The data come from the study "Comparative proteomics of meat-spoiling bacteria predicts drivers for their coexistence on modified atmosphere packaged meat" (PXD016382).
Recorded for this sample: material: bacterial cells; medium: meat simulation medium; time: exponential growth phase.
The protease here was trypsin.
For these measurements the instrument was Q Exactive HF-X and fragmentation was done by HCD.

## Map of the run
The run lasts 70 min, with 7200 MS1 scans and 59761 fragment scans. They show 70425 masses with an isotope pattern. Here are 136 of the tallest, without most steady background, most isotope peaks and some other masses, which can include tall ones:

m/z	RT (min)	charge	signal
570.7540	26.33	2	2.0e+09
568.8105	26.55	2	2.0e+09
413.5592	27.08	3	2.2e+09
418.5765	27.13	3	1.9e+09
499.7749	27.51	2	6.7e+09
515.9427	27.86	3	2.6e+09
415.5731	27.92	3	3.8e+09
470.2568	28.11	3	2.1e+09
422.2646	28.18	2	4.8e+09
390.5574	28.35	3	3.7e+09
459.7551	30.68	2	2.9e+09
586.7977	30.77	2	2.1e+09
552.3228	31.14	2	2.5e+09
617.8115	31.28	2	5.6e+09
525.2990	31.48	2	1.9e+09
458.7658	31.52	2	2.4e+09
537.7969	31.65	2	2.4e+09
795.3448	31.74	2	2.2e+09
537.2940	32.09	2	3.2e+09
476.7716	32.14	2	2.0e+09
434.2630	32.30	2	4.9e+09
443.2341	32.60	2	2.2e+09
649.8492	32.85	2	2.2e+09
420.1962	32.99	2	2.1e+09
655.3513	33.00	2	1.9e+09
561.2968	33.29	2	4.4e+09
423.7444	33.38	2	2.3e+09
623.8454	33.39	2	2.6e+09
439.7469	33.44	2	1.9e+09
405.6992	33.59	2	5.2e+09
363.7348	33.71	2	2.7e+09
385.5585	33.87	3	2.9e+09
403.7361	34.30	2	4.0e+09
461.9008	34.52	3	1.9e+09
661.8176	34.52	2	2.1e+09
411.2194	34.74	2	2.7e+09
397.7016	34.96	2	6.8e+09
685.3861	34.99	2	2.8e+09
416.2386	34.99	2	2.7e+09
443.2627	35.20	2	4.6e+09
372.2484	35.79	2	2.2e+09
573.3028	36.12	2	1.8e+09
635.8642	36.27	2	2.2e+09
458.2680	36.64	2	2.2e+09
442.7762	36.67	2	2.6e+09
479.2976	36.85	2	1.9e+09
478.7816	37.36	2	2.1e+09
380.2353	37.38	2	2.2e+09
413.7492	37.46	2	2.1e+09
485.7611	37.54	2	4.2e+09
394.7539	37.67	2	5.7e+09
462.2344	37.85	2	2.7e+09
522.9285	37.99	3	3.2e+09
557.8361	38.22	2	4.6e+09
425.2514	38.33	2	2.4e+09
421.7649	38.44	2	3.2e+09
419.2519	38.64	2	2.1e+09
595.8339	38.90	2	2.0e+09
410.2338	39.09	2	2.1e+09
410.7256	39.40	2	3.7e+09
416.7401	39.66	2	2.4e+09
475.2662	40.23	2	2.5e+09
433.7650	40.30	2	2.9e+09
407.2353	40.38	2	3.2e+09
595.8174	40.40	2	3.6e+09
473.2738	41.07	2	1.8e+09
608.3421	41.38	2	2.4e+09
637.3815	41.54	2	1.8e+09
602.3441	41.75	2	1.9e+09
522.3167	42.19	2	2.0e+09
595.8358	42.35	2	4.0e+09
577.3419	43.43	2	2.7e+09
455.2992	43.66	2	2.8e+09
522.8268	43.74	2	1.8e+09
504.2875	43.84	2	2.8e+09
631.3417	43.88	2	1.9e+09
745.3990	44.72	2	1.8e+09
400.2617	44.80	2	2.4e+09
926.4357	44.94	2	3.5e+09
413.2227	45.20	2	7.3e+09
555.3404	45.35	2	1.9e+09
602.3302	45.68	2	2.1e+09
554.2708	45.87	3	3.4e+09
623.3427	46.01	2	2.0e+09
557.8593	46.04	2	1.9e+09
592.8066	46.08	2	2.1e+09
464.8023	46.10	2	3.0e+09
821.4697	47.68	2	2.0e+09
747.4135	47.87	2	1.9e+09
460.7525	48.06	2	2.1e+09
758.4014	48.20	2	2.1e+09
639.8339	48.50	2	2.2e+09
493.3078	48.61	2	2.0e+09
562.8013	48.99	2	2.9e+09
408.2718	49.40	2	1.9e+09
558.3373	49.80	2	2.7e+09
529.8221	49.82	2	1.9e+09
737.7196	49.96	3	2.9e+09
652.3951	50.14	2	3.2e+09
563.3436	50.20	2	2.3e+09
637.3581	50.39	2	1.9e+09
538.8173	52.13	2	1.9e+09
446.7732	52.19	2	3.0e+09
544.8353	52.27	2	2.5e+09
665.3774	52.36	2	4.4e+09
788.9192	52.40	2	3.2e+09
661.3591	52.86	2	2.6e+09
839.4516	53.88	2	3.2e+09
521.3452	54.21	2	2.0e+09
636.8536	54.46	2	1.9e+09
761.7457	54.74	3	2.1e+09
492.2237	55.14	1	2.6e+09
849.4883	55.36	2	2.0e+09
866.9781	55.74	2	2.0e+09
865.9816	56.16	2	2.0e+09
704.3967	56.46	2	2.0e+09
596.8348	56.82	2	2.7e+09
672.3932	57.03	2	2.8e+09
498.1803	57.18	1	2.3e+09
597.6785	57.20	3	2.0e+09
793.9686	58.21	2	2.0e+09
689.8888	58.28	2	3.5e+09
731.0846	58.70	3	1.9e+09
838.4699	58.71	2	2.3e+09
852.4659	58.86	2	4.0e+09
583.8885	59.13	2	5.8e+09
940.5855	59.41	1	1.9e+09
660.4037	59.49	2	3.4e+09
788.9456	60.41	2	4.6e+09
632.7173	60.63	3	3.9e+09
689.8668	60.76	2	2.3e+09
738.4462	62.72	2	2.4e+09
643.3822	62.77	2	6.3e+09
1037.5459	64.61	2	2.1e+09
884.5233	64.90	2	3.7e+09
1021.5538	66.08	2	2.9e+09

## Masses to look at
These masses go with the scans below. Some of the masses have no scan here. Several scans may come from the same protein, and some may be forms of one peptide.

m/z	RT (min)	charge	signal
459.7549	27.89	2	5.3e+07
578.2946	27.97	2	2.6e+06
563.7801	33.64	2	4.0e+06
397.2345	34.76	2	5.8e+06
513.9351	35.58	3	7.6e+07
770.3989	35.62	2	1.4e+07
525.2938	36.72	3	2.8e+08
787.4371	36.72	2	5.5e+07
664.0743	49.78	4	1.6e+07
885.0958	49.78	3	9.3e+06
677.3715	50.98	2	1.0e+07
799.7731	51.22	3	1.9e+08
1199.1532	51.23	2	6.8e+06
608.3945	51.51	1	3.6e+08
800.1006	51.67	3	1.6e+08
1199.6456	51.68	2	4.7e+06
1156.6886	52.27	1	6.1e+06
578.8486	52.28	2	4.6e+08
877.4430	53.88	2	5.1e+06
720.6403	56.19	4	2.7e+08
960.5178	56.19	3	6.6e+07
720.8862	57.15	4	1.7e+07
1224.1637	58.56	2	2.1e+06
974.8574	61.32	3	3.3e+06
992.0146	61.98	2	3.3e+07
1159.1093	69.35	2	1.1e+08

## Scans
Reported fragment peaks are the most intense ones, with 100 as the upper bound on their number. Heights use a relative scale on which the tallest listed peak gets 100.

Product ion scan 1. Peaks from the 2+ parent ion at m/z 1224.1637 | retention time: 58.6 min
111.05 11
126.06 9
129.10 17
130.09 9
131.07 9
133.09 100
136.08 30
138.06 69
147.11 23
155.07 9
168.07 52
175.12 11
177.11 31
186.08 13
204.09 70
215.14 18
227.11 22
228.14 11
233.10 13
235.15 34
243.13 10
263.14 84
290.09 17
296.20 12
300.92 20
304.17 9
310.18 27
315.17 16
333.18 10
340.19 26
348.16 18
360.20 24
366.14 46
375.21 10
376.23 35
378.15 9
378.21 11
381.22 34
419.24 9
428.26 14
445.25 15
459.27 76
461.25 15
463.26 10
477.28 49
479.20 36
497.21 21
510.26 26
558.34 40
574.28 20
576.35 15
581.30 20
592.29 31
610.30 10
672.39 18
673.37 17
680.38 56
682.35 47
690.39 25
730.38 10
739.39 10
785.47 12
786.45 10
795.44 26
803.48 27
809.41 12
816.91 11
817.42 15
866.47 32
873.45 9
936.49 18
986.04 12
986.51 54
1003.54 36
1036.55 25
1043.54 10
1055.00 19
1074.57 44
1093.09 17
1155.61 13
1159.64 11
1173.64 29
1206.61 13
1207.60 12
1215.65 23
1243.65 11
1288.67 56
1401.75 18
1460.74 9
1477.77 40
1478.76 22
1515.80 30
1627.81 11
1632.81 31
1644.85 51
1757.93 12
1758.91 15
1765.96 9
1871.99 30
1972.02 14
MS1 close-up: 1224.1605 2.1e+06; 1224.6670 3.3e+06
Fragment assignments: 147.11 -> y1, 310.18 -> y2, 381.22 -> y3, 510.26 -> y4, 581.30 -> y5, 682.35 -> y6, 795.44 -> y7, 866.47 -> y8, 1003.54 -> y9, 1074.57 -> y10, 1173.64 -> y11, 1288.67 -> y12, 1401.75 -> y13, 1515.80 -> y14, 1644.85 -> y15, 1757.93 -> y16, 1871.99 -> y17, 936.49 -> y17²⁺, 986.04 -> y18²⁺, 1036.55 -> y19²⁺, 1093.09 -> y20²⁺, 263.14 -> b2, 376.23 -> b3, 477.28 -> b4, 576.35 -> b5, 690.39 -> b6, 803.48 -> b7, 1159.64 -> b10, 1765.96 -> b16, 129.10 -> y1-H2O, 130.09 -> y1-NH3, 986.51 -> y9-NH3, 1627.81 -> y15-NH3, 459.27 -> b4-H2O, 558.34 -> b5-H2O, 672.39 -> b6-H2O, 785.47 -> b7-H2O, 786.45 -> b7-NH3, 235.15 -> a2, 1215.65 -> parent-NH3²⁺, 215.14 -> internal LT, 228.14 -> internal NI, 315.17 -> internal TVN, 360.20 -> internal YLT-H2O, 378.21 -> internal YLT, 428.26 -> internal LTVN, 136.08 -> imm. Y
Leading candidate: VYLTVNIENIDVAHAITAEAYK, probability 99%

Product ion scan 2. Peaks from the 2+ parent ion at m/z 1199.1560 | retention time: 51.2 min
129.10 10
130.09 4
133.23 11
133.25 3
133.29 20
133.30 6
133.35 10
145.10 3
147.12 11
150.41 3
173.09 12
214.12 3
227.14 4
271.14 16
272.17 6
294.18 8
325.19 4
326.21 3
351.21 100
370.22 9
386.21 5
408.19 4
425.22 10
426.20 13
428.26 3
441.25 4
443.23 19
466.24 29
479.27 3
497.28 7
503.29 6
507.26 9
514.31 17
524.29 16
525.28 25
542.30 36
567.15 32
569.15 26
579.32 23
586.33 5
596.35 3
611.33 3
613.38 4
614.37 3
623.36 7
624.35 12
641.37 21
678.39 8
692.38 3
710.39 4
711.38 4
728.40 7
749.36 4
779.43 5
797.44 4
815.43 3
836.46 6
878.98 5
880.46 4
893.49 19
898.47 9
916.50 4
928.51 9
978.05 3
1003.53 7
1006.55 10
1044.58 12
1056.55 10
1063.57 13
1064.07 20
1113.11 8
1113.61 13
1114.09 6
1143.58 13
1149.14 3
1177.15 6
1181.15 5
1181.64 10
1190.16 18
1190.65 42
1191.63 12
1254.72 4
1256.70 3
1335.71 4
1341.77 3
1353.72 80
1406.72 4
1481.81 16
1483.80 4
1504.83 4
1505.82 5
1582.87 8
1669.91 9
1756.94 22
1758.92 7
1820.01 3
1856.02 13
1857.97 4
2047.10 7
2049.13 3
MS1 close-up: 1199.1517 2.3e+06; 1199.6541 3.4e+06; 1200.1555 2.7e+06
Fragment assignments: 147.12 -> y1, 294.18 -> y2, 351.21 -> y3, 466.24 -> y4, 579.32 -> y5, 678.39 -> y6, 836.46 -> y8, 893.49 -> y9, 1056.55 -> y10, 1143.58 -> y11, 1353.72 -> y13, 1481.81 -> y14, 1582.87 -> y15, 1669.91 -> y16, 1756.94 -> y17, 878.98 -> y17²⁺, 1856.02 -> y18, 928.51 -> y18²⁺, 978.05 -> y19²⁺, 1006.55 -> y20²⁺, 1063.57 -> y21²⁺, 1113.11 -> y22²⁺, 173.09 -> b2, 272.17 -> b3, 386.21 -> b4, 443.23 -> b5, 542.30 -> b6, 641.37 -> b7, 728.40 -> b8, 815.43 -> b9, 1044.58 -> b11, 1254.72 -> b13, 1341.77 -> b14, 1504.83 -> b15, 2047.10 -> b21, 129.10 -> y1-H2O, 130.09 -> y1-NH3, 1335.71 -> y13-H2O, 425.22 -> b5-H2O, 426.20 -> b5-NH3, 524.29 -> b6-H2O, 525.28 -> b6-NH3, 623.36 -> b7-H2O, 624.35 -> b7-NH3, 710.39 -> b8-H2O, 711.38 -> b8-NH3, 898.47 -> b10-H2O, 145.10 -> a2, 514.31 -> a6, 613.38 -> a7, 1190.65 -> parent-NH3²⁺, 214.12 -> internal VN, 271.14 -> internal VNG, 370.22 -> internal VNGV, 1064.07 -> y21²⁺+i, 1113.61 -> y22²⁺+i
Leading candidate: TAVNGVVSSTKPLSYGGTVIDGFK, probability 99%

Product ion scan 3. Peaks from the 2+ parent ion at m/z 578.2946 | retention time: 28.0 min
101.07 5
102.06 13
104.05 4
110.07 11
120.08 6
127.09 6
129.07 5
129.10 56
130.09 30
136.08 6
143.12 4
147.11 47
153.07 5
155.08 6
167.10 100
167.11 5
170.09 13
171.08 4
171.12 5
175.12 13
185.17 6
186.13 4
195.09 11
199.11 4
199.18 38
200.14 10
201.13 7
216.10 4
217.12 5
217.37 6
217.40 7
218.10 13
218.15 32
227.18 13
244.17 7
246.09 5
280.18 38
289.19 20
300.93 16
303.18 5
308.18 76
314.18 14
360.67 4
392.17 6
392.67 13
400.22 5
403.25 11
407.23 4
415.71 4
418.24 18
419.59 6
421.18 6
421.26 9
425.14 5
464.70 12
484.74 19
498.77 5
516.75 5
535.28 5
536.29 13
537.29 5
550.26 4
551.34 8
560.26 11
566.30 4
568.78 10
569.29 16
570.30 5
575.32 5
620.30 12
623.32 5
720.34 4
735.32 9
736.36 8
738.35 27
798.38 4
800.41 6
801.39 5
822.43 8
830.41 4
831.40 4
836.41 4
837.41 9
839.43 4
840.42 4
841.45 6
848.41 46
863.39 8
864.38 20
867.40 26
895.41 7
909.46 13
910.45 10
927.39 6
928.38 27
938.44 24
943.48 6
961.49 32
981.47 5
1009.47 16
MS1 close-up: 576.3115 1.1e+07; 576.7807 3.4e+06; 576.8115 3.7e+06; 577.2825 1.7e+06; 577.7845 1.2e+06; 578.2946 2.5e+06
Fragment assignments: 147.11 -> y1, 218.15 -> y2, 289.19 -> y3, 418.24 -> y4, 620.30 -> y6, 735.32 -> y7, 848.41 -> y8, 961.49 -> y9, 308.18 -> b2, 421.26 -> b3, 536.29 -> b4, 623.32 -> b5, 738.35 -> b6, 867.40 -> b7, 938.44 -> b8, 1009.47 -> b9, 129.10 -> y1-H2O, 130.09 -> y1-NH3, 200.14 -> y2-H2O, 201.13 -> y2-NH3, 400.22 -> y4-H2O, 830.41 -> y8-H2O, 831.40 -> y8-NH3, 415.71 -> y8-H2O²⁺, 943.48 -> y9-H2O, 403.25 -> b3-H2O, 720.34 -> b6-H2O, 360.67 -> b6-H2O²⁺, 167.10 -> a1, 280.18 -> a2, 569.29 -> parent-H2O²⁺, 199.18 -> internal LI-CO, 227.18 -> internal LI, 102.06 -> imm. E, 110.07 -> imm. H
Leading candidate: H[Carbamidomethyl]LIDSDEAAK, probability 75%; alternatively [Carbamidomethyl]-HLIDSDEAAK, probability 10%

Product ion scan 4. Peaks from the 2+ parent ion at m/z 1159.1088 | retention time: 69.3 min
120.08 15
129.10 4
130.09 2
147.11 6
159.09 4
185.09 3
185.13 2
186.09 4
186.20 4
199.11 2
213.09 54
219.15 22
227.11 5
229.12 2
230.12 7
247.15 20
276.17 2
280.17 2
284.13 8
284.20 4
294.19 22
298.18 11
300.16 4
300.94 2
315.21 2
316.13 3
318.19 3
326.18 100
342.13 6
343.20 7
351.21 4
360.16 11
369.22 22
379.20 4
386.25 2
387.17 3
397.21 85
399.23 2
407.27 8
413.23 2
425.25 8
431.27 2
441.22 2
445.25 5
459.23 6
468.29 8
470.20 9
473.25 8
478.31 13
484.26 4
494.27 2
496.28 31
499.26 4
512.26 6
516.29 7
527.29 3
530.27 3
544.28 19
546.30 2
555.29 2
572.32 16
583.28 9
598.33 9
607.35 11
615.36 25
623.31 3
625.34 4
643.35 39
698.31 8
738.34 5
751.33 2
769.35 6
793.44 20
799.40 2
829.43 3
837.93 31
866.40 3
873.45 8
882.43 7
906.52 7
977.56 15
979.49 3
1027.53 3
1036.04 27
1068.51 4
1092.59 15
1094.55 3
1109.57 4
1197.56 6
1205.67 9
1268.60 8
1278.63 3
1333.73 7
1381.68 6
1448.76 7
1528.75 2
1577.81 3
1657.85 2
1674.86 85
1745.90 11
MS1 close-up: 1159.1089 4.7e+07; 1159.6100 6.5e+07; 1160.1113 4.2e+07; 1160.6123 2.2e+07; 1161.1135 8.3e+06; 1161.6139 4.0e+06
Fragment assignments: 147.11 -> y1, 294.19 -> y2, 407.27 -> y3, 478.31 -> y4, 607.35 -> y5, 793.44 -> y6, 906.52 -> y7, 977.56 -> y8, 1092.59 -> y9, 1205.67 -> y10, 1333.73 -> y11, 1448.76 -> y12, 1577.81 -> y13, 1674.86 -> y14, 837.93 -> y14²⁺, 1745.90 -> y15, 873.45 -> y15²⁺, 1036.04 -> y18²⁺, 1109.57 -> y19²⁺, 247.15 -> b2, 459.23 -> b4, 572.32 -> b5, 643.35 -> b6, 129.10 -> y1-H2O, 130.09 -> y1-NH3, 276.17 -> y2-H2O, 829.43 -> y14-NH3²⁺, 1027.53 -> y18-NH3²⁺, 441.22 -> b4-H2O, 625.34 -> b6-H2O, 219.15 -> a2, 615.36 -> a6, 185.09 -> internal PD-CO, 185.13 -> internal LA, 199.11 -> internal PE-CO, 213.09 -> internal PD, 227.11 -> internal PE, 229.12 -> internal DL, 300.16 -> internal DLA, 316.13 -> internal WE, 326.18 -> internal PDL, 342.13 -> internal PED, 360.16 -> internal FPD, 387.17 -> internal WEA, 397.21 -> internal PDLA, 470.20 -> internal PEDQ, 473.25 -> internal FPDL, 494.27 -> internal PDLAP, 583.28 -> internal PEDQI, 623.31 -> internal PDLAPE, 698.31 -> internal PEDQID, 120.08 -> imm. F, 159.09 -> imm. W
Leading candidate: VFPDLAPEDQIDALWEAIFK, probability 99%

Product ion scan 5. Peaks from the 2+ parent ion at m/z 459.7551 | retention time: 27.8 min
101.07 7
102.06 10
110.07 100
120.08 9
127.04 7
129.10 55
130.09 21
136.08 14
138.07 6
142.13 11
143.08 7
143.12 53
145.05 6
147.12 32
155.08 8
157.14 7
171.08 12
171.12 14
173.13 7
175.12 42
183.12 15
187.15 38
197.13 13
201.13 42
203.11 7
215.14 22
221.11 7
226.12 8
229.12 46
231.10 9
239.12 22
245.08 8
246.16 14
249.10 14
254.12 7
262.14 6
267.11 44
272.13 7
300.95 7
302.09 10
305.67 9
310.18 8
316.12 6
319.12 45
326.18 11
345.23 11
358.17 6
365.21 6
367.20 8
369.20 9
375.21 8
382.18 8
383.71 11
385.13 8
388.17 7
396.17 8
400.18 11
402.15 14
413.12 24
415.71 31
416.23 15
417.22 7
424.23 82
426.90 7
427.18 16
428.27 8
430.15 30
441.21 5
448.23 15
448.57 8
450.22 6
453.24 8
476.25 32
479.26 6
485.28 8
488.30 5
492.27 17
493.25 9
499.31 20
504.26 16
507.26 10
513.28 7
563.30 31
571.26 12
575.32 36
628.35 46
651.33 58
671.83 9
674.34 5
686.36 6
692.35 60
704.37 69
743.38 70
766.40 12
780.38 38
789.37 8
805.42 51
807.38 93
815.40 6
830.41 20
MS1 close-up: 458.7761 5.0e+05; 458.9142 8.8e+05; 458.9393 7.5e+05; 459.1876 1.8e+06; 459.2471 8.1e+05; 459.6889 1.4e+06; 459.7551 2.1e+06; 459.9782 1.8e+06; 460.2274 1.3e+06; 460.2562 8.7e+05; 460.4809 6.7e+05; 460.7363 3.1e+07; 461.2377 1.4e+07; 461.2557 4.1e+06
Fragment assignments: 175.12 -> y1, 375.21 -> y3, 476.25 -> y4, 575.32 -> y5, 704.37 -> y6, 805.42 -> y7, 215.14 -> b2, 686.36 -> y6-H2O, 197.13 -> b2-H2O, 187.15 -> a2, 102.06 -> imm. E
Leading candidate: ITEVTAER, probability 85%; alternatively none of these, probability 15%
Apparently also in the isolation window: IDEAM[Oxidation]VAR (2+, m/z 460.74): 229.12 -> b2, 246.16 -> y2, 345.23 -> y3, 358.17 -> b3, 492.27 -> y4, 563.30 -> y5, 692.35 -> y6, 807.38 -> y7

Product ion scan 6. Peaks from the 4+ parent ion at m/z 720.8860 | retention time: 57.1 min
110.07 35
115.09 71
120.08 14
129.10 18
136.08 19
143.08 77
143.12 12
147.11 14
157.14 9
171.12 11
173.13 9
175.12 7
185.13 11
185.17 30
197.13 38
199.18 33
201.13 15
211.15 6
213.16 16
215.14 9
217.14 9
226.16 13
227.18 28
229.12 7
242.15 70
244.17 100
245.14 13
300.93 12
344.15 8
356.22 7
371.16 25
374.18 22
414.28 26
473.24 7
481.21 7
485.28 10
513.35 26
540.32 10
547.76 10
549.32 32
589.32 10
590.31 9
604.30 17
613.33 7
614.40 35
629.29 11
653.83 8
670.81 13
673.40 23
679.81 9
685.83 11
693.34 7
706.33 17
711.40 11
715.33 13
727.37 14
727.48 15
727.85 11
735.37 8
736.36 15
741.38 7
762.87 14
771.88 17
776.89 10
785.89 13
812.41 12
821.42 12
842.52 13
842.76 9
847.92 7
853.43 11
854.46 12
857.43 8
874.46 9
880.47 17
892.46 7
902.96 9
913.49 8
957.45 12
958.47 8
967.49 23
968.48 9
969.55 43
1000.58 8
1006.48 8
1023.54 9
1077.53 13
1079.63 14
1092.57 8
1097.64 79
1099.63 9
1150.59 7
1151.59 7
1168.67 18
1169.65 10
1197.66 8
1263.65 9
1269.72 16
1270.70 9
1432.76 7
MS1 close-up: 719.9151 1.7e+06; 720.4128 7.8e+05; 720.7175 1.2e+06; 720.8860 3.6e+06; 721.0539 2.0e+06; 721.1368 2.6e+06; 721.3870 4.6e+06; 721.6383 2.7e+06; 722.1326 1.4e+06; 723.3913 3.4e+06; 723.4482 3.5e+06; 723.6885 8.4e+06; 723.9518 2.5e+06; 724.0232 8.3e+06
Fragment assignments: 147.11 -> y1, 244.17 -> y2, 414.28 -> y4, 513.35 -> y5, 614.40 -> y6, 727.48 -> y7, 842.52 -> y8, 1000.58 -> y10, 1097.64 -> y11, 549.32 -> y11²⁺, 1168.67 -> y12, 1269.72 -> y13, 1023.54 -> y19²⁺, 1263.65 -> y23²⁺, 842.76 -> y23³⁺, 880.47 -> y24³⁺, 913.49 -> y25³⁺, 143.08 -> b2, 242.15 -> b3, 892.46 -> b16²⁺, 1077.53 -> b20²⁺, 129.10 -> y1-H2O, 226.16 -> y2-H2O, 1079.63 -> y11-H2O, 540.32 -> y11-H2O²⁺, 847.92 -> b15-H2O²⁺, 115.09 -> a2, 143.12 -> internal AV-CO, 171.12 -> internal AV, 173.13 -> internal SL-CO, 185.17 -> internal VL-CO, 197.13 -> internal LT-H2O, 201.13 -> internal SL, 211.15 -> internal LP, 213.16 -> internal VL, 215.14 -> internal LT, 229.12 -> internal LN[Deamidated], 344.15 -> internal LN[Deamidated]D, 371.16 -> internal PGTD, 481.21 -> internal N[Deamidated]DLH, 110.07 -> imm. H, 120.08 -> imm. F, 136.08 -> imm. Y
Leading candidate: AAVLN[Deamidated]DLHFESLHYTAPGTDLTVGLPK, probability 80%; alternatively none of these, probability 20%

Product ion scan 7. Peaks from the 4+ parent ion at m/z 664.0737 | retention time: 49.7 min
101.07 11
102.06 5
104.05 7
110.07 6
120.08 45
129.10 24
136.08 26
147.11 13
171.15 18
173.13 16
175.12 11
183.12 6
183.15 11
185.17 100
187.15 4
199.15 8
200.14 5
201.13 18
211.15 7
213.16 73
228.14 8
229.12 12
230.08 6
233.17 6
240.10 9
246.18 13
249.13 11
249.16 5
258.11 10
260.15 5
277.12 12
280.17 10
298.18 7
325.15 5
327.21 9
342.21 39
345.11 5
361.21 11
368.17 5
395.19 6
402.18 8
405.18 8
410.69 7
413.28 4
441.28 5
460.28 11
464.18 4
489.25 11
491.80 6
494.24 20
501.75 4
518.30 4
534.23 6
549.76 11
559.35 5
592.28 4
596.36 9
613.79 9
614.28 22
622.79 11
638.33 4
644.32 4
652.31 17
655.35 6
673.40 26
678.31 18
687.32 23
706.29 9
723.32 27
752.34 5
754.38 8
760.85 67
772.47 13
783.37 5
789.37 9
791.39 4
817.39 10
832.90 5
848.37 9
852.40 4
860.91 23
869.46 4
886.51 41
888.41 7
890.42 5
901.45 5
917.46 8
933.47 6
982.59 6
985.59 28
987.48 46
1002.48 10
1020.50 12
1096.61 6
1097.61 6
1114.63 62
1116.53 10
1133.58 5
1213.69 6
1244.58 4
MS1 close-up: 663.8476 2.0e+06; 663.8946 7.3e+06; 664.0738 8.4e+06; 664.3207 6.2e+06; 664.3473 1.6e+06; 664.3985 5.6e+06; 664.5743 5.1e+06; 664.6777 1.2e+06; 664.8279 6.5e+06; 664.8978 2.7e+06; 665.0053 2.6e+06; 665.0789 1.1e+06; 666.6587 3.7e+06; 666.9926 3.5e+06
Fragment assignments: 175.12 -> y1, 489.25 -> y4, 652.31 -> y5, 789.37 -> y6, 395.19 -> y6²⁺, 890.42 -> y7, 987.48 -> y8, 494.24 -> y8²⁺, 1244.58 -> y10, 622.79 -> y10²⁺, 687.32 -> y11²⁺, 760.85 -> y12²⁺, 817.39 -> y13²⁺, 860.91 -> y14²⁺, 917.46 -> y15²⁺, 644.32 -> y16³⁺, 260.15 -> b2, 723.32 -> b6, 410.69 -> b7²⁺, 933.47 -> b8, 1020.50 -> b9, 1133.58 -> b10, 549.76 -> y9-H2O²⁺, 613.79 -> y10-H2O²⁺, 614.28 -> y10-NH3²⁺, 678.31 -> y11-H2O²⁺, 752.34 -> y12-NH3²⁺, 852.40 -> y14-NH3²⁺, 706.29 -> b6-NH3, 402.18 -> b7-NH3²⁺, 1002.48 -> b9-H2O, 501.75 -> b9-H2O²⁺, 280.17 -> internal PLS-H2O, 298.18 -> internal PLS, 405.18 -> internal FEQ, 464.18 -> internal YDNA, 534.23 -> internal FEQE, 101.07 -> imm. Q, 102.06 -> imm. E, 104.05 -> imm. M, 110.07 -> imm. H, 120.08 -> imm. F, 136.08 -> imm. Y
Leading candidate: MKYDNAPLSIFEQEPTHYANER, probability 99%
Apparently also in the isolation window: IVEVNVNVVDVK (2+, m/z 663.90): 147.11 -> y1, 213.16 -> b2, 246.18 -> y2, 342.21 -> b3, 361.21 -> y3, 441.28 -> b4, 460.28 -> y4, 559.35 -> y5, 673.40 -> y6, 772.47 -> y7, 886.51 -> y8, 985.59 -> y9, 1114.63 -> y10, 1213.69 -> y11

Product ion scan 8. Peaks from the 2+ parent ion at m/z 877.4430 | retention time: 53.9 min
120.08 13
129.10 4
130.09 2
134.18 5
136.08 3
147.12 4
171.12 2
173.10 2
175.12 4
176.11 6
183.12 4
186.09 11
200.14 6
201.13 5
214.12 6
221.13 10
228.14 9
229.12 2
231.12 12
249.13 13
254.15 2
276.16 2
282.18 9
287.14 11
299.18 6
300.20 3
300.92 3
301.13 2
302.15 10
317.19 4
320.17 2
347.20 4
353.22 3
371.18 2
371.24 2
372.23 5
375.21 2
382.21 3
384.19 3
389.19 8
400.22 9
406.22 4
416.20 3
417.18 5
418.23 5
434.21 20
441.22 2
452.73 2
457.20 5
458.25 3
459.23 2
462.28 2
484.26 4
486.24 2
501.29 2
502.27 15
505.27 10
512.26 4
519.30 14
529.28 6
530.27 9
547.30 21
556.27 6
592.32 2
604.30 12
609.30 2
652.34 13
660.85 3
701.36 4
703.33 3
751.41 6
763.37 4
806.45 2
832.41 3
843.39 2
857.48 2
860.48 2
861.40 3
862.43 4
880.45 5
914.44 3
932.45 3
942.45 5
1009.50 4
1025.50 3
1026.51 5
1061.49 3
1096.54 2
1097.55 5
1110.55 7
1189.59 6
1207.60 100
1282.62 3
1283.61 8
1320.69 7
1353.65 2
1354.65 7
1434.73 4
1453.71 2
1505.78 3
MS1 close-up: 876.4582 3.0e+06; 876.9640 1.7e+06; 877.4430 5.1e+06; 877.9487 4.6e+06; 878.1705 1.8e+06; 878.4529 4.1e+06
Fragment assignments: 147.12 -> y1, 276.16 -> y2, 347.20 -> y3, 418.23 -> y4, 505.27 -> y5, 652.34 -> y6, 751.41 -> y7, 880.45 -> y8, 1009.50 -> y9, 1110.55 -> y10, 1207.60 -> y11, 604.30 -> y11²⁺, 1320.69 -> y12, 660.85 -> y12²⁺, 1434.73 -> y13, 249.13 -> b2, 320.17 -> b3, 434.21 -> b4, 547.30 -> b5, 129.10 -> y1-H2O, 130.09 -> y1-NH3, 400.22 -> y4-H2O, 1189.59 -> y11-H2O, 231.12 -> b2-H2O, 302.15 -> b3-H2O, 416.20 -> b4-H2O, 417.18 -> b4-NH3, 529.28 -> b5-H2O, 530.27 -> b5-NH3, 221.13 -> a2, 406.22 -> a4, 519.30 -> a5, 186.09 -> internal AN, 200.14 -> internal NL-CO, 228.14 -> internal NL, 287.14 -> internal TAN, 299.18 -> internal ANL, 457.20 -> internal PTEE, 556.27 -> internal PTEEV, 120.08 -> imm. F
Leading candidate: FTANLPTEEVFSAAEK, probability 90%

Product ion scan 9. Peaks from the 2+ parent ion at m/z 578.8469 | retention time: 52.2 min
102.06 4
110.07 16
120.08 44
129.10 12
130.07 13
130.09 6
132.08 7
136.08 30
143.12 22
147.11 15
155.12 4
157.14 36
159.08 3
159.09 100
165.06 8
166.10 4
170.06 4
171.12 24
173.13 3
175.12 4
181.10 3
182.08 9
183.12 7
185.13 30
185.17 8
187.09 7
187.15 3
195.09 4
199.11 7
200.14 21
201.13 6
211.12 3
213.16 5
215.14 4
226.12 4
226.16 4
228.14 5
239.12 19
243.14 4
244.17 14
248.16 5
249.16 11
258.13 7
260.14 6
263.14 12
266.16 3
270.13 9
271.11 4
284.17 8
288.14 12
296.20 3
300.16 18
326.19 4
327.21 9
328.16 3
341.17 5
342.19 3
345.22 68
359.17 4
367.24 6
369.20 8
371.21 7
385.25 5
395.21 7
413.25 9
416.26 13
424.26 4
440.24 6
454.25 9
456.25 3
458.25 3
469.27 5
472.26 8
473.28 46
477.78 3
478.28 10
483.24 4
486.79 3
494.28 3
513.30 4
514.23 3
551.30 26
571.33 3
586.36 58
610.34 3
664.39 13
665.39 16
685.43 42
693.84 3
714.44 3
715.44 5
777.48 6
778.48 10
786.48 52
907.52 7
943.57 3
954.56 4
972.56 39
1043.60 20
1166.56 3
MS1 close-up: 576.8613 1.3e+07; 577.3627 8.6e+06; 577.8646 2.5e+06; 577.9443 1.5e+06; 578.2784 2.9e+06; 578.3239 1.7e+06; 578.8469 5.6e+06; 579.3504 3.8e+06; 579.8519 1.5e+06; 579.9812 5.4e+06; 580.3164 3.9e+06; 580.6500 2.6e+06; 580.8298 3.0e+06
Fragment assignments: 147.11 -> y1, 248.16 -> y2, 345.22 -> y3, 416.26 -> y4, 473.28 -> y5, 586.36 -> y6, 685.43 -> y7, 786.48 -> y8, 972.56 -> y9, 486.79 -> y9²⁺, 1043.60 -> y10, 185.13 -> b2, 371.21 -> b3, 472.26 -> b4, 571.33 -> b5, 129.10 -> y1-H2O, 130.09 -> y1-NH3, 327.21 -> y3-H2O, 456.25 -> y5-NH3, 228.14 -> y5-H2O²⁺, 954.56 -> y9-H2O, 477.78 -> y9-H2O²⁺, 478.28 -> y9-NH3²⁺, 513.30 -> y10-H2O²⁺, 454.25 -> b4-H2O, 157.14 -> a2, 143.12 -> internal LG-CO, 171.12 -> internal LG, 173.13 -> internal TV-CO, 181.10 -> internal PT-H2O, 183.12 -> internal TV-H2O, 185.17 -> internal VL-CO, 199.11 -> internal PT, 201.13 -> internal TV, 213.16 -> internal VL, 226.12 -> internal GAP, 258.13 -> internal AW, 260.14 -> internal WT-CO, 270.13 -> internal WT-H2O, 288.14 -> internal WT, 341.17 -> internal AWT-H2O, 359.17 -> internal AWT, 458.25 -> internal AWTV, 159.09 -> imm. W
Leading candidate: IAWTVLGAPTK, probability 99%

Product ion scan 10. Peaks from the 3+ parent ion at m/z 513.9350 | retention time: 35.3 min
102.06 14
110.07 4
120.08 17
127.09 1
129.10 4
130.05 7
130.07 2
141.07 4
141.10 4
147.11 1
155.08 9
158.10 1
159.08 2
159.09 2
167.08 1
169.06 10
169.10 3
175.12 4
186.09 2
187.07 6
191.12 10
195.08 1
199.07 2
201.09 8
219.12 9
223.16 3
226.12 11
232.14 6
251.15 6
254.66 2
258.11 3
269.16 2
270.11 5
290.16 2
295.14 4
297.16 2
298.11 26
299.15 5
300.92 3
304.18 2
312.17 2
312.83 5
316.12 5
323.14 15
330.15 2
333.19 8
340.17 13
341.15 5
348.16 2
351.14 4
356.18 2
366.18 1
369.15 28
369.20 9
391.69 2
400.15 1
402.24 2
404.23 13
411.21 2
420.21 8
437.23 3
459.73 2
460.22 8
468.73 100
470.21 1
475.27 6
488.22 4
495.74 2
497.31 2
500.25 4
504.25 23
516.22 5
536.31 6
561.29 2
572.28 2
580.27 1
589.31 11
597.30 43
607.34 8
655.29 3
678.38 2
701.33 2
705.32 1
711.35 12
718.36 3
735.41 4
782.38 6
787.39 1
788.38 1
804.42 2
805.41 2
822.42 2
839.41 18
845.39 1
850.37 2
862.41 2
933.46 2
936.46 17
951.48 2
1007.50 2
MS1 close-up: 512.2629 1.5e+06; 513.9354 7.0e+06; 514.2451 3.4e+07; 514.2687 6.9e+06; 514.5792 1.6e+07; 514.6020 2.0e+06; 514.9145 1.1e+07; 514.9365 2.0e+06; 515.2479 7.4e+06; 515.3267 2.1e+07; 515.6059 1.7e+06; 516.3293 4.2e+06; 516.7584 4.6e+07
Fragment assignments: 175.12 -> y1, 333.19 -> y3, 404.23 -> y4, 475.27 -> y5, 589.31 -> y6, 718.36 -> y7, 862.41 -> y9, 251.15 -> b2, 437.23 -> b3, 219.12 -> b3²⁺, 536.31 -> b4, 607.34 -> b5, 304.18 -> b5²⁺, 678.38 -> b6, 735.41 -> b7, 951.48 -> b9, 158.10 -> y1-NH3, 572.28 -> y6-NH3, 701.33 -> y7-NH3, 787.39 -> y8-H2O, 788.38 -> y8-NH3, 845.39 -> y9-NH3, 804.42 -> b8-H2O, 933.46 -> b9-H2O, 223.16 -> a2, 102.06 -> imm. E, 110.07 -> imm. H, 159.09 -> imm. W
Leading candidate: HLWVAAGSENAAGTR, probability 99%
Apparently also in the isolation window: EGEAFAPGANPMHGR (3+, m/z 514.25): 187.07 -> b2, 232.14 -> y2, 316.12 -> b3, 369.20 -> y3, 500.25 -> y4, 597.30 -> y5, 711.35 -> y6, 782.38 -> y7, 839.41 -> y8, 936.46 -> y9, 1007.50 -> y10

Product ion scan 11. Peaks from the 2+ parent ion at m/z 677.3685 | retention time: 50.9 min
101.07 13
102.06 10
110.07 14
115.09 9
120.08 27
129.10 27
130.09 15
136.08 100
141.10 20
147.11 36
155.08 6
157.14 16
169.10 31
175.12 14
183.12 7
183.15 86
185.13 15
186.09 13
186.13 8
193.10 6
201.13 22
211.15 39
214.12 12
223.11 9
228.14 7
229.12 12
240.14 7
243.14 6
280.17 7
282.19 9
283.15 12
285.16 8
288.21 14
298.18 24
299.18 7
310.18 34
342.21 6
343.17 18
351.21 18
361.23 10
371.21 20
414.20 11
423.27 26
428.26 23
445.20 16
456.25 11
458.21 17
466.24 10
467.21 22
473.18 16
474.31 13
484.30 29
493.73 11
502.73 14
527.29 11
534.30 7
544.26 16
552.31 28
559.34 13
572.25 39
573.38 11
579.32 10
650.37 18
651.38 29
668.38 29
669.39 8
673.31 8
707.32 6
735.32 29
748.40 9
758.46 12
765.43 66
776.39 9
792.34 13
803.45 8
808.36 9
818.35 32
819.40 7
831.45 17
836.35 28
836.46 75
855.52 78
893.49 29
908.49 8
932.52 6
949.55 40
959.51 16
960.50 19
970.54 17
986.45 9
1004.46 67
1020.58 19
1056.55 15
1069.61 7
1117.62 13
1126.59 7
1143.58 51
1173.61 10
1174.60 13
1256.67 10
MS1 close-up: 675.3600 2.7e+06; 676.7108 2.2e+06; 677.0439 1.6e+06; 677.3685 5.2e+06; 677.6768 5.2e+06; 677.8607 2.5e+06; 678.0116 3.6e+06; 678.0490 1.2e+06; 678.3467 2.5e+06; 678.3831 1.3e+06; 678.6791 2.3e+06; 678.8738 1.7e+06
Compared with scan 2, this peptide measures about 1043.57 Da lighter. Recurring here: that scan's y1, y3, y4, y5, y8, y9, y10 and y11. Moved by the same mass: that scan's b13 to 211.15 (b2 here).
Fragment assignments: 147.11 -> y1, 351.21 -> y3, 466.24 -> y4, 579.32 -> y5, 836.46 -> y8, 893.49 -> y9, 1056.55 -> y10, 1143.58 -> y11, 1256.67 -> y12, 211.15 -> b2, 298.18 -> b3, 129.10 -> y1-H2O, 130.09 -> y1-NH3, 280.17 -> b3-H2O, 183.15 -> a2, 120.08 -> imm. F, 136.08 -> imm. Y
Leading candidate: PLSYGGTVIDGFK, probability 99%

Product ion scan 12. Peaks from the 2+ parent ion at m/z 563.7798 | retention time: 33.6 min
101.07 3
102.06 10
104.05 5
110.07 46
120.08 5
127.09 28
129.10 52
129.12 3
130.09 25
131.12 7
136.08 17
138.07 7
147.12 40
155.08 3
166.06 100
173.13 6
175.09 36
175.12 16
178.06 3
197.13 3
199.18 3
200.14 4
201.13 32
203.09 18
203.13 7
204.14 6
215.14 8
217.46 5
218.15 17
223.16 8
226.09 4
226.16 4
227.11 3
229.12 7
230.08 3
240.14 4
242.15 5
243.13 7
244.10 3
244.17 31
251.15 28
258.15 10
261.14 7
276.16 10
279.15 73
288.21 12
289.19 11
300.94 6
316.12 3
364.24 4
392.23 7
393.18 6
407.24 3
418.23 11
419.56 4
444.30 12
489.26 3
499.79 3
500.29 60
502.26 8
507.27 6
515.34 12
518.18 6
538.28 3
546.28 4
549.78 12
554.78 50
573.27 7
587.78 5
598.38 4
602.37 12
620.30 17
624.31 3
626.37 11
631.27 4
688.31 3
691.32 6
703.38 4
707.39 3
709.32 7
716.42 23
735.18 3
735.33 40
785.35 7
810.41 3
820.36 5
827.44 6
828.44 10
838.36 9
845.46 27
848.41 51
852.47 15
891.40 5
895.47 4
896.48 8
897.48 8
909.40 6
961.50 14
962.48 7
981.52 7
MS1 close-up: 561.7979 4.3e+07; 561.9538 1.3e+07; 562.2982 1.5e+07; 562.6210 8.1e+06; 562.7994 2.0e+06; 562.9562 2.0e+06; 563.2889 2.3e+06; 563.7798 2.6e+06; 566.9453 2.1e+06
Fragment assignments: 147.12 -> y1, 218.15 -> y2, 289.19 -> y3, 418.23 -> y4, 620.30 -> y6, 735.33 -> y7, 848.41 -> y8, 961.50 -> y9, 166.06 -> b1, 279.15 -> b2, 392.23 -> b3, 507.27 -> b4, 709.32 -> b6, 838.36 -> b7, 909.40 -> b8, 129.10 -> y1-H2O, 130.09 -> y1-NH3, 200.14 -> y2-H2O, 201.13 -> y2-NH3, 261.14 -> b2-H2O, 489.26 -> b4-H2O, 691.32 -> b6-H2O, 820.36 -> b7-H2O, 891.40 -> b8-H2O, 138.07 -> a1, 251.15 -> a2, 364.24 -> a3, 554.78 -> parent-H2O²⁺, 229.12 -> internal ID, 316.12 -> internal DEA, 102.06 -> imm. E, 110.07 -> imm. H
Leading candidate: [Formyl]-HLIDSDEAAK, probability 90%

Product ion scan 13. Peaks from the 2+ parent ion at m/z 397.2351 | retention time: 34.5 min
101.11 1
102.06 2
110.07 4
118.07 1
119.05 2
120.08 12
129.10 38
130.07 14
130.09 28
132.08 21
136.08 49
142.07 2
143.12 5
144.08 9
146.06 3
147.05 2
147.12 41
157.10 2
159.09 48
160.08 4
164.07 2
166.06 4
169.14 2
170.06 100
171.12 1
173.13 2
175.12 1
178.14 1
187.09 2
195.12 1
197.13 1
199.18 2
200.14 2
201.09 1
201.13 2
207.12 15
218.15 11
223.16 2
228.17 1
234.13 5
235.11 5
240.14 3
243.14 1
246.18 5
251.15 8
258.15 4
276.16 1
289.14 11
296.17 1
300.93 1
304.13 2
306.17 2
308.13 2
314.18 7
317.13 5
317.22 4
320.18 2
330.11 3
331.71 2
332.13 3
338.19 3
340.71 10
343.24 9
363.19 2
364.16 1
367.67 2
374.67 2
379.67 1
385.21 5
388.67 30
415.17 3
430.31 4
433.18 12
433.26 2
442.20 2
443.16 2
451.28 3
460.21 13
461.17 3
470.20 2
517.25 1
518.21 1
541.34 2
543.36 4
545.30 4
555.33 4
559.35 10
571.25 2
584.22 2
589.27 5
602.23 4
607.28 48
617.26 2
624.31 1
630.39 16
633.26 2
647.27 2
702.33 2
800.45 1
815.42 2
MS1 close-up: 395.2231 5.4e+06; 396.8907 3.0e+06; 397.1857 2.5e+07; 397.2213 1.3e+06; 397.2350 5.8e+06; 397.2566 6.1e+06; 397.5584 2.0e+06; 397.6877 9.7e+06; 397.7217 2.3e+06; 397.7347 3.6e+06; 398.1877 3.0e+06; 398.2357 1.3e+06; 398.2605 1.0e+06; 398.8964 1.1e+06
Fragment assignments: 147.12 -> y1, 246.18 -> y2, 317.22 -> y3, 430.31 -> y4, 559.35 -> y5, 630.39 -> y6, 235.11 -> b2, 364.16 -> b3, 129.10 -> y1-H2O, 130.09 -> y1-NH3, 228.17 -> y2-H2O, 541.34 -> y5-H2O, 207.12 -> a2, 296.17 -> internal AEL-H2O, 314.18 -> internal AEL, 385.21 -> internal AELA, 101.11 -> imm. K, 102.06 -> imm. E, 136.08 -> imm. Y
Leading candidate: YAELAVK, probability 90%

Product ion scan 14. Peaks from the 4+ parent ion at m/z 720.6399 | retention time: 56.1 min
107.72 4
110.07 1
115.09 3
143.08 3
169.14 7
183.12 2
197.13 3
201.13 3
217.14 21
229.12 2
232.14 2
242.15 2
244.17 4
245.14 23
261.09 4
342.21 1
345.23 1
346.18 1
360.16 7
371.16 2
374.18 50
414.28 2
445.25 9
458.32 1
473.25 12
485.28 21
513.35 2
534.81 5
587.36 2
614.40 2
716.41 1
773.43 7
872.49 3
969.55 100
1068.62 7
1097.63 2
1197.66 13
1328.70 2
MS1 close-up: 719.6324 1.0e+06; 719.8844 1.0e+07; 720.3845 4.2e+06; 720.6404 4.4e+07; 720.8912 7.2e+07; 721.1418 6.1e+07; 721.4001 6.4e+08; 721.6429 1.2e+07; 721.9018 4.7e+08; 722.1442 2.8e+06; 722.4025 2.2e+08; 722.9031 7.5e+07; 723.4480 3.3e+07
Fragment assignments: 244.17 -> y2, 414.28 -> y4, 513.35 -> y5, 614.40 -> y6, 1097.63 -> y11, 143.08 -> b2, 242.15 -> b3, 115.09 -> a2, 110.07 -> imm. H
Leading candidate: AAVLNDLHFESLHYTAPGTDLTVGLPK, probability 90%

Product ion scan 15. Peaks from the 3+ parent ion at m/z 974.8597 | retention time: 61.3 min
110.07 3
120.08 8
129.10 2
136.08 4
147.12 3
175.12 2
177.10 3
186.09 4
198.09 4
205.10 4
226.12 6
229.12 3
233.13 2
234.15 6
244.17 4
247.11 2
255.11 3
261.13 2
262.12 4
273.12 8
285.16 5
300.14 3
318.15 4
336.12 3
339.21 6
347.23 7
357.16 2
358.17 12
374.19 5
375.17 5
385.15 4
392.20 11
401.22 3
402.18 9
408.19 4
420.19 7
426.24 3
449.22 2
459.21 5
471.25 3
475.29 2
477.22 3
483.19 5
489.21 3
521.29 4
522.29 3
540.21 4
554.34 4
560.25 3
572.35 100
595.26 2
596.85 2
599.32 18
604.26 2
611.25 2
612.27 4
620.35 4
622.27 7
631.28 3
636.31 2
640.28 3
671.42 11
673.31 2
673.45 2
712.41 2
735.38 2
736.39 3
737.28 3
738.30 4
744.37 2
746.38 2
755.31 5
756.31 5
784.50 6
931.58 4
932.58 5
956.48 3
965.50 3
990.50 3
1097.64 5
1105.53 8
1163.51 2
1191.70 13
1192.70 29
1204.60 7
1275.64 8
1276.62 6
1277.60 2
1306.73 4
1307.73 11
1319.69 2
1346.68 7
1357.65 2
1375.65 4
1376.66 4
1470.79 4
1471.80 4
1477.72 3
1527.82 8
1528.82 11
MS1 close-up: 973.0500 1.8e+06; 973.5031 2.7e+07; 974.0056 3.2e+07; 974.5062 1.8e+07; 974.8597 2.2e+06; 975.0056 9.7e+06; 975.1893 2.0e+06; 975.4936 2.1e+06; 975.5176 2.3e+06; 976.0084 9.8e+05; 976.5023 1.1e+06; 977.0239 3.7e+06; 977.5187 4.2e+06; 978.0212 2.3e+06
Fragment assignments: 147.12 -> y1, 244.17 -> y2, 1097.64 -> y11, 186.09 -> b2, 285.16 -> b3, 990.50 -> b18²⁺, 129.10 -> y1-H2O, 110.07 -> imm. H, 120.08 -> imm. F, 136.08 -> imm. Y
Leading candidate: [Carbamyl]-AAVLNDLHFESLHYTAPGTDLTVGLPK, probability 30%; alternatively none of these, probability 70%

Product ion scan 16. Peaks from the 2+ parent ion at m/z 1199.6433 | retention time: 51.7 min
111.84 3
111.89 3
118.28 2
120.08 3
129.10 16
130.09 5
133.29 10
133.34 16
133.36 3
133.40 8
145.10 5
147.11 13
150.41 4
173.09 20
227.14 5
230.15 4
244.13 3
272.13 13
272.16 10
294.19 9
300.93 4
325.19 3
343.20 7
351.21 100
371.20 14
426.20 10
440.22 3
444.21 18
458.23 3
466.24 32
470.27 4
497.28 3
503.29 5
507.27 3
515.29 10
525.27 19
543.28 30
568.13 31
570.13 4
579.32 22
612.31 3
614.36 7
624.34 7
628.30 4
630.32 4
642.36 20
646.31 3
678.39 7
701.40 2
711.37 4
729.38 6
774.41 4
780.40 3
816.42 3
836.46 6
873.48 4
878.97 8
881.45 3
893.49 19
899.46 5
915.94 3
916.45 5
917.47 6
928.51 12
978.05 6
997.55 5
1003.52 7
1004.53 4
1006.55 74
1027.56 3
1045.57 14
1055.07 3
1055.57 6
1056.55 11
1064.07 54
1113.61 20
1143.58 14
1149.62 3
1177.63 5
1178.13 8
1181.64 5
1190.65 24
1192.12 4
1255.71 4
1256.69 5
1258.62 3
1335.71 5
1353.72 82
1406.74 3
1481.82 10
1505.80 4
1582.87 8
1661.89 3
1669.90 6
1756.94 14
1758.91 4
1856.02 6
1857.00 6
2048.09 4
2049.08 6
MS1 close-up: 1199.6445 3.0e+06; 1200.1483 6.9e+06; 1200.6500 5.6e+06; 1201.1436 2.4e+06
Compared with scan 2, the neutral mass is about 0.97 Da heavier. Recurring here: scan 2's y15, y16, y17, y17²⁺, y18, y18²⁺, y19²⁺ and y20²⁺. Moved by the same mass: scan 2's b5 to 444.21, b6 to 543.28, b7 to 642.36, b8 to 729.38, b9 to 816.42.
Fragment assignments: 147.11 -> y1, 294.19 -> y2, 351.21 -> y3, 466.24 -> y4, 579.32 -> y5, 678.39 -> y6, 836.46 -> y8, 893.49 -> y9, 1056.55 -> y10, 1143.58 -> y11, 1353.72 -> y13, 1481.82 -> y14, 1582.87 -> y15, 1669.90 -> y16, 1756.94 -> y17, 878.97 -> y17²⁺, 1856.02 -> y18, 928.51 -> y18²⁺, 978.05 -> y19²⁺, 1006.55 -> y20²⁺, 1064.07 -> y21²⁺, 1113.61 -> y22²⁺, 173.09 -> b2, 272.16 -> b3, 444.21 -> b5, 543.28 -> b6, 642.36 -> b7, 729.38 -> b8, 816.42 -> b9, 917.47 -> b10, 1045.57 -> b11, 1255.71 -> b13, 1505.80 -> b15, 2048.09 -> b21, 129.10 -> y1-H2O, 130.09 -> y1-NH3, 1335.71 -> y13-H2O, 997.55 -> y20-H2O²⁺, 1055.07 -> y21-H2O²⁺, 426.20 -> b5-H2O, 525.27 -> b6-H2O, 624.34 -> b7-H2O, 711.37 -> b8-H2O, 899.46 -> b10-H2O, 1027.56 -> b11-H2O, 145.10 -> a2, 515.29 -> a6, 614.36 -> a7, 701.40 -> a8, 1190.65 -> parent-H2O²⁺, 230.15 -> internal TK, 272.13 -> internal VN[Deamidated]G, 343.20 -> internal GVVS, 371.20 -> internal VN[Deamidated]GV, 120.08 -> imm. F, 1055.57 -> y21-H2O²⁺+i, 2049.08 -> b21+i
Leading candidate: TAVN[Deamidated]GVVSSTKPLSYGGTVIDGFK, probability 99%

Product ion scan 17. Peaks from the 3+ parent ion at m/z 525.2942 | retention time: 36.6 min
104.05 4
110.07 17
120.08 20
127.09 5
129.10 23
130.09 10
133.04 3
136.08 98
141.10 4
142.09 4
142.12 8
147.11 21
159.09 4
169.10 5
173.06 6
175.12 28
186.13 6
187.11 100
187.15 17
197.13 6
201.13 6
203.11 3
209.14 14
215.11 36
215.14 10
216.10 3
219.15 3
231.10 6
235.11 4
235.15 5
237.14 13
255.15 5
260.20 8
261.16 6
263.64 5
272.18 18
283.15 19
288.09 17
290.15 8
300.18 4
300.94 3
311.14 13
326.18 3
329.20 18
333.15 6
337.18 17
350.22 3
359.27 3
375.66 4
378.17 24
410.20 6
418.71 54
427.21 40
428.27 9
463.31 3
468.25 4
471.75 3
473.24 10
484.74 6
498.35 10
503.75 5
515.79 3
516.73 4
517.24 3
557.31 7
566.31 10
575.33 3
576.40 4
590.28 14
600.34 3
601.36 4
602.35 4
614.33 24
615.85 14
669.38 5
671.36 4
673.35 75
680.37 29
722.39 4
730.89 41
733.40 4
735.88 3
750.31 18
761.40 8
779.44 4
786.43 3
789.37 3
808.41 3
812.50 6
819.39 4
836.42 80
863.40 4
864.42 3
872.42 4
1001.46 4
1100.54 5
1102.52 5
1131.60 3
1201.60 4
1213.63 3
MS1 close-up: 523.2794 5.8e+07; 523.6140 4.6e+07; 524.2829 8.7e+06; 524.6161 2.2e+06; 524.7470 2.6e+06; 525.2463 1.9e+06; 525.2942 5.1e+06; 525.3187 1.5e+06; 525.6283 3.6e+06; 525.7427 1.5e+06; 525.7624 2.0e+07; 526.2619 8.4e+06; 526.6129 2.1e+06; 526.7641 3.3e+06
Fragment assignments: 147.11 -> y1, 260.20 -> y2, 359.27 -> y3, 515.79 -> y9²⁺, 566.31 -> y10²⁺, 615.85 -> y11²⁺, 680.37 -> y12²⁺, 730.89 -> y13²⁺, 215.14 -> b2, 129.10 -> y1-H2O, 130.09 -> y1-NH3, 300.18 -> y5-H2O²⁺, 471.75 -> y8-NH3²⁺, 557.31 -> y10-H2O²⁺, 671.36 -> y12-H2O²⁺, 197.13 -> b2-H2O, 326.18 -> b3-H2O, 187.15 -> a2
Leading candidate: ITEVTAERGEEVLK, probability 99%
Apparently also in the isolation window: DVYFVHDR (2+, m/z 525.76): 175.12 -> y1, 215.11 -> b2, 290.15 -> y2, 378.17 -> b3, 427.21 -> y3, 673.35 -> y5, 836.42 -> y6

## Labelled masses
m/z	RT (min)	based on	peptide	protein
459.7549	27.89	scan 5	ITEVTAER	Aminopeptidase (A0A1D2LEI0)
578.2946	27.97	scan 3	H[Carbamidomethyl]LIDSDEAAK (site uncertain)	Aminopeptidase (A0A1D2LEI0)
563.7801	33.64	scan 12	[Formyl]-HLIDSDEAAK	Aminopeptidase (A0A1D2LEI0)
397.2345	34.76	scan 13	YAELAVK	Aminopeptidase (A0A1D2LEI0)
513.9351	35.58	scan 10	HLWVAAGSENAAGTR	Aminopeptidase (A0A1D2LEI0)
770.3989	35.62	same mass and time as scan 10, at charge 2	HLWVAAGSENAAGTR	Aminopeptidase (A0A1D2LEI0)
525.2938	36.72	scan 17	ITEVTAERGEEVLK	Aminopeptidase (A0A1D2LEI0)
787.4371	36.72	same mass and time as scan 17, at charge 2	ITEVTAERGEEVLK	Aminopeptidase (A0A1D2LEI0)
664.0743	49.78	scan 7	MKYDNAPLSIFEQEPTHYANER	Aminopeptidase (A0A1D2LEI0)
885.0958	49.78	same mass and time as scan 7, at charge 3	MKYDNAPLSIFEQEPTHYANER	Aminopeptidase (A0A1D2LEI0)
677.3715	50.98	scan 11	PLSYGGTVIDGFK	Aminopeptidase (A0A1D2LEI0)
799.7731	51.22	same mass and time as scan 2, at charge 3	TAVNGVVSSTKPLSYGGTVIDGFK	Aminopeptidase (A0A1D2LEI0)
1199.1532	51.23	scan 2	TAVNGVVSSTKPLSYGGTVIDGFK	Aminopeptidase (A0A1D2LEI0)
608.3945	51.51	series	likely a PEG-type polymer or detergent, one of a series with steps of C2H4O	-
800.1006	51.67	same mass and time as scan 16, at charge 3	TAVN[Deamidated]GVVSSTKPLSYGGTVIDGFK	Aminopeptidase (A0A1D2LEI0)
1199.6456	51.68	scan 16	TAVN[Deamidated]GVVSSTKPLSYGGTVIDGFK	Aminopeptidase (A0A1D2LEI0)
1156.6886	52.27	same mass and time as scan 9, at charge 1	IAWTVLGAPTK	Aminopeptidase (A0A1D2LEI0)
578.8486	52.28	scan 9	IAWTVLGAPTK	Aminopeptidase (A0A1D2LEI0)
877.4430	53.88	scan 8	FTANLPTEEVFSAAEK	Aminopeptidase (A0A1D2LEI0)
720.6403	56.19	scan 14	AAVLNDLHFESLHYTAPGTDLTVGLPK	Aminopeptidase (A0A1D2LEI0)
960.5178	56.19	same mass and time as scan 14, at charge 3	AAVLNDLHFESLHYTAPGTDLTVGLPK	Aminopeptidase (A0A1D2LEI0)
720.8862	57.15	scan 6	AAVLN[Deamidated]DLHFESLHYTAPGTDLTVGLPK (uncertain)	Aminopeptidase (A0A1D2LEI0), if the peptide is right
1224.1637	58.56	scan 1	VYLTVNIENIDVAHAITAEAYK	Aminopeptidase (A0A1D2LEI0)
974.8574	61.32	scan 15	[Carbamyl]-AAVLNDLHFESLHYTAPGTDLTVGLPK (only a guess)	Aminopeptidase (A0A1D2LEI0), if the peptide is right
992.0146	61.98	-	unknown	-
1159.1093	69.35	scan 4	VFPDLAPEDQIDALWEAIFK	Aminopeptidase (A0A1D2LEI0)

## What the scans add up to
- Scans 1, 2, 3, 4, 5, 7, 8, 9, 10, 11, 12, 13, 14, 16 and 17: 13 peptides of Aminopeptidase (CNY62_08700, A0A1D2LEI0). These scans cover residues 11-17, 28-49, 67-88, 140-150, 156-175, 199-225, 227-281 and 289-312 of its 410 residues. Scans 6 and 15 may belong here too.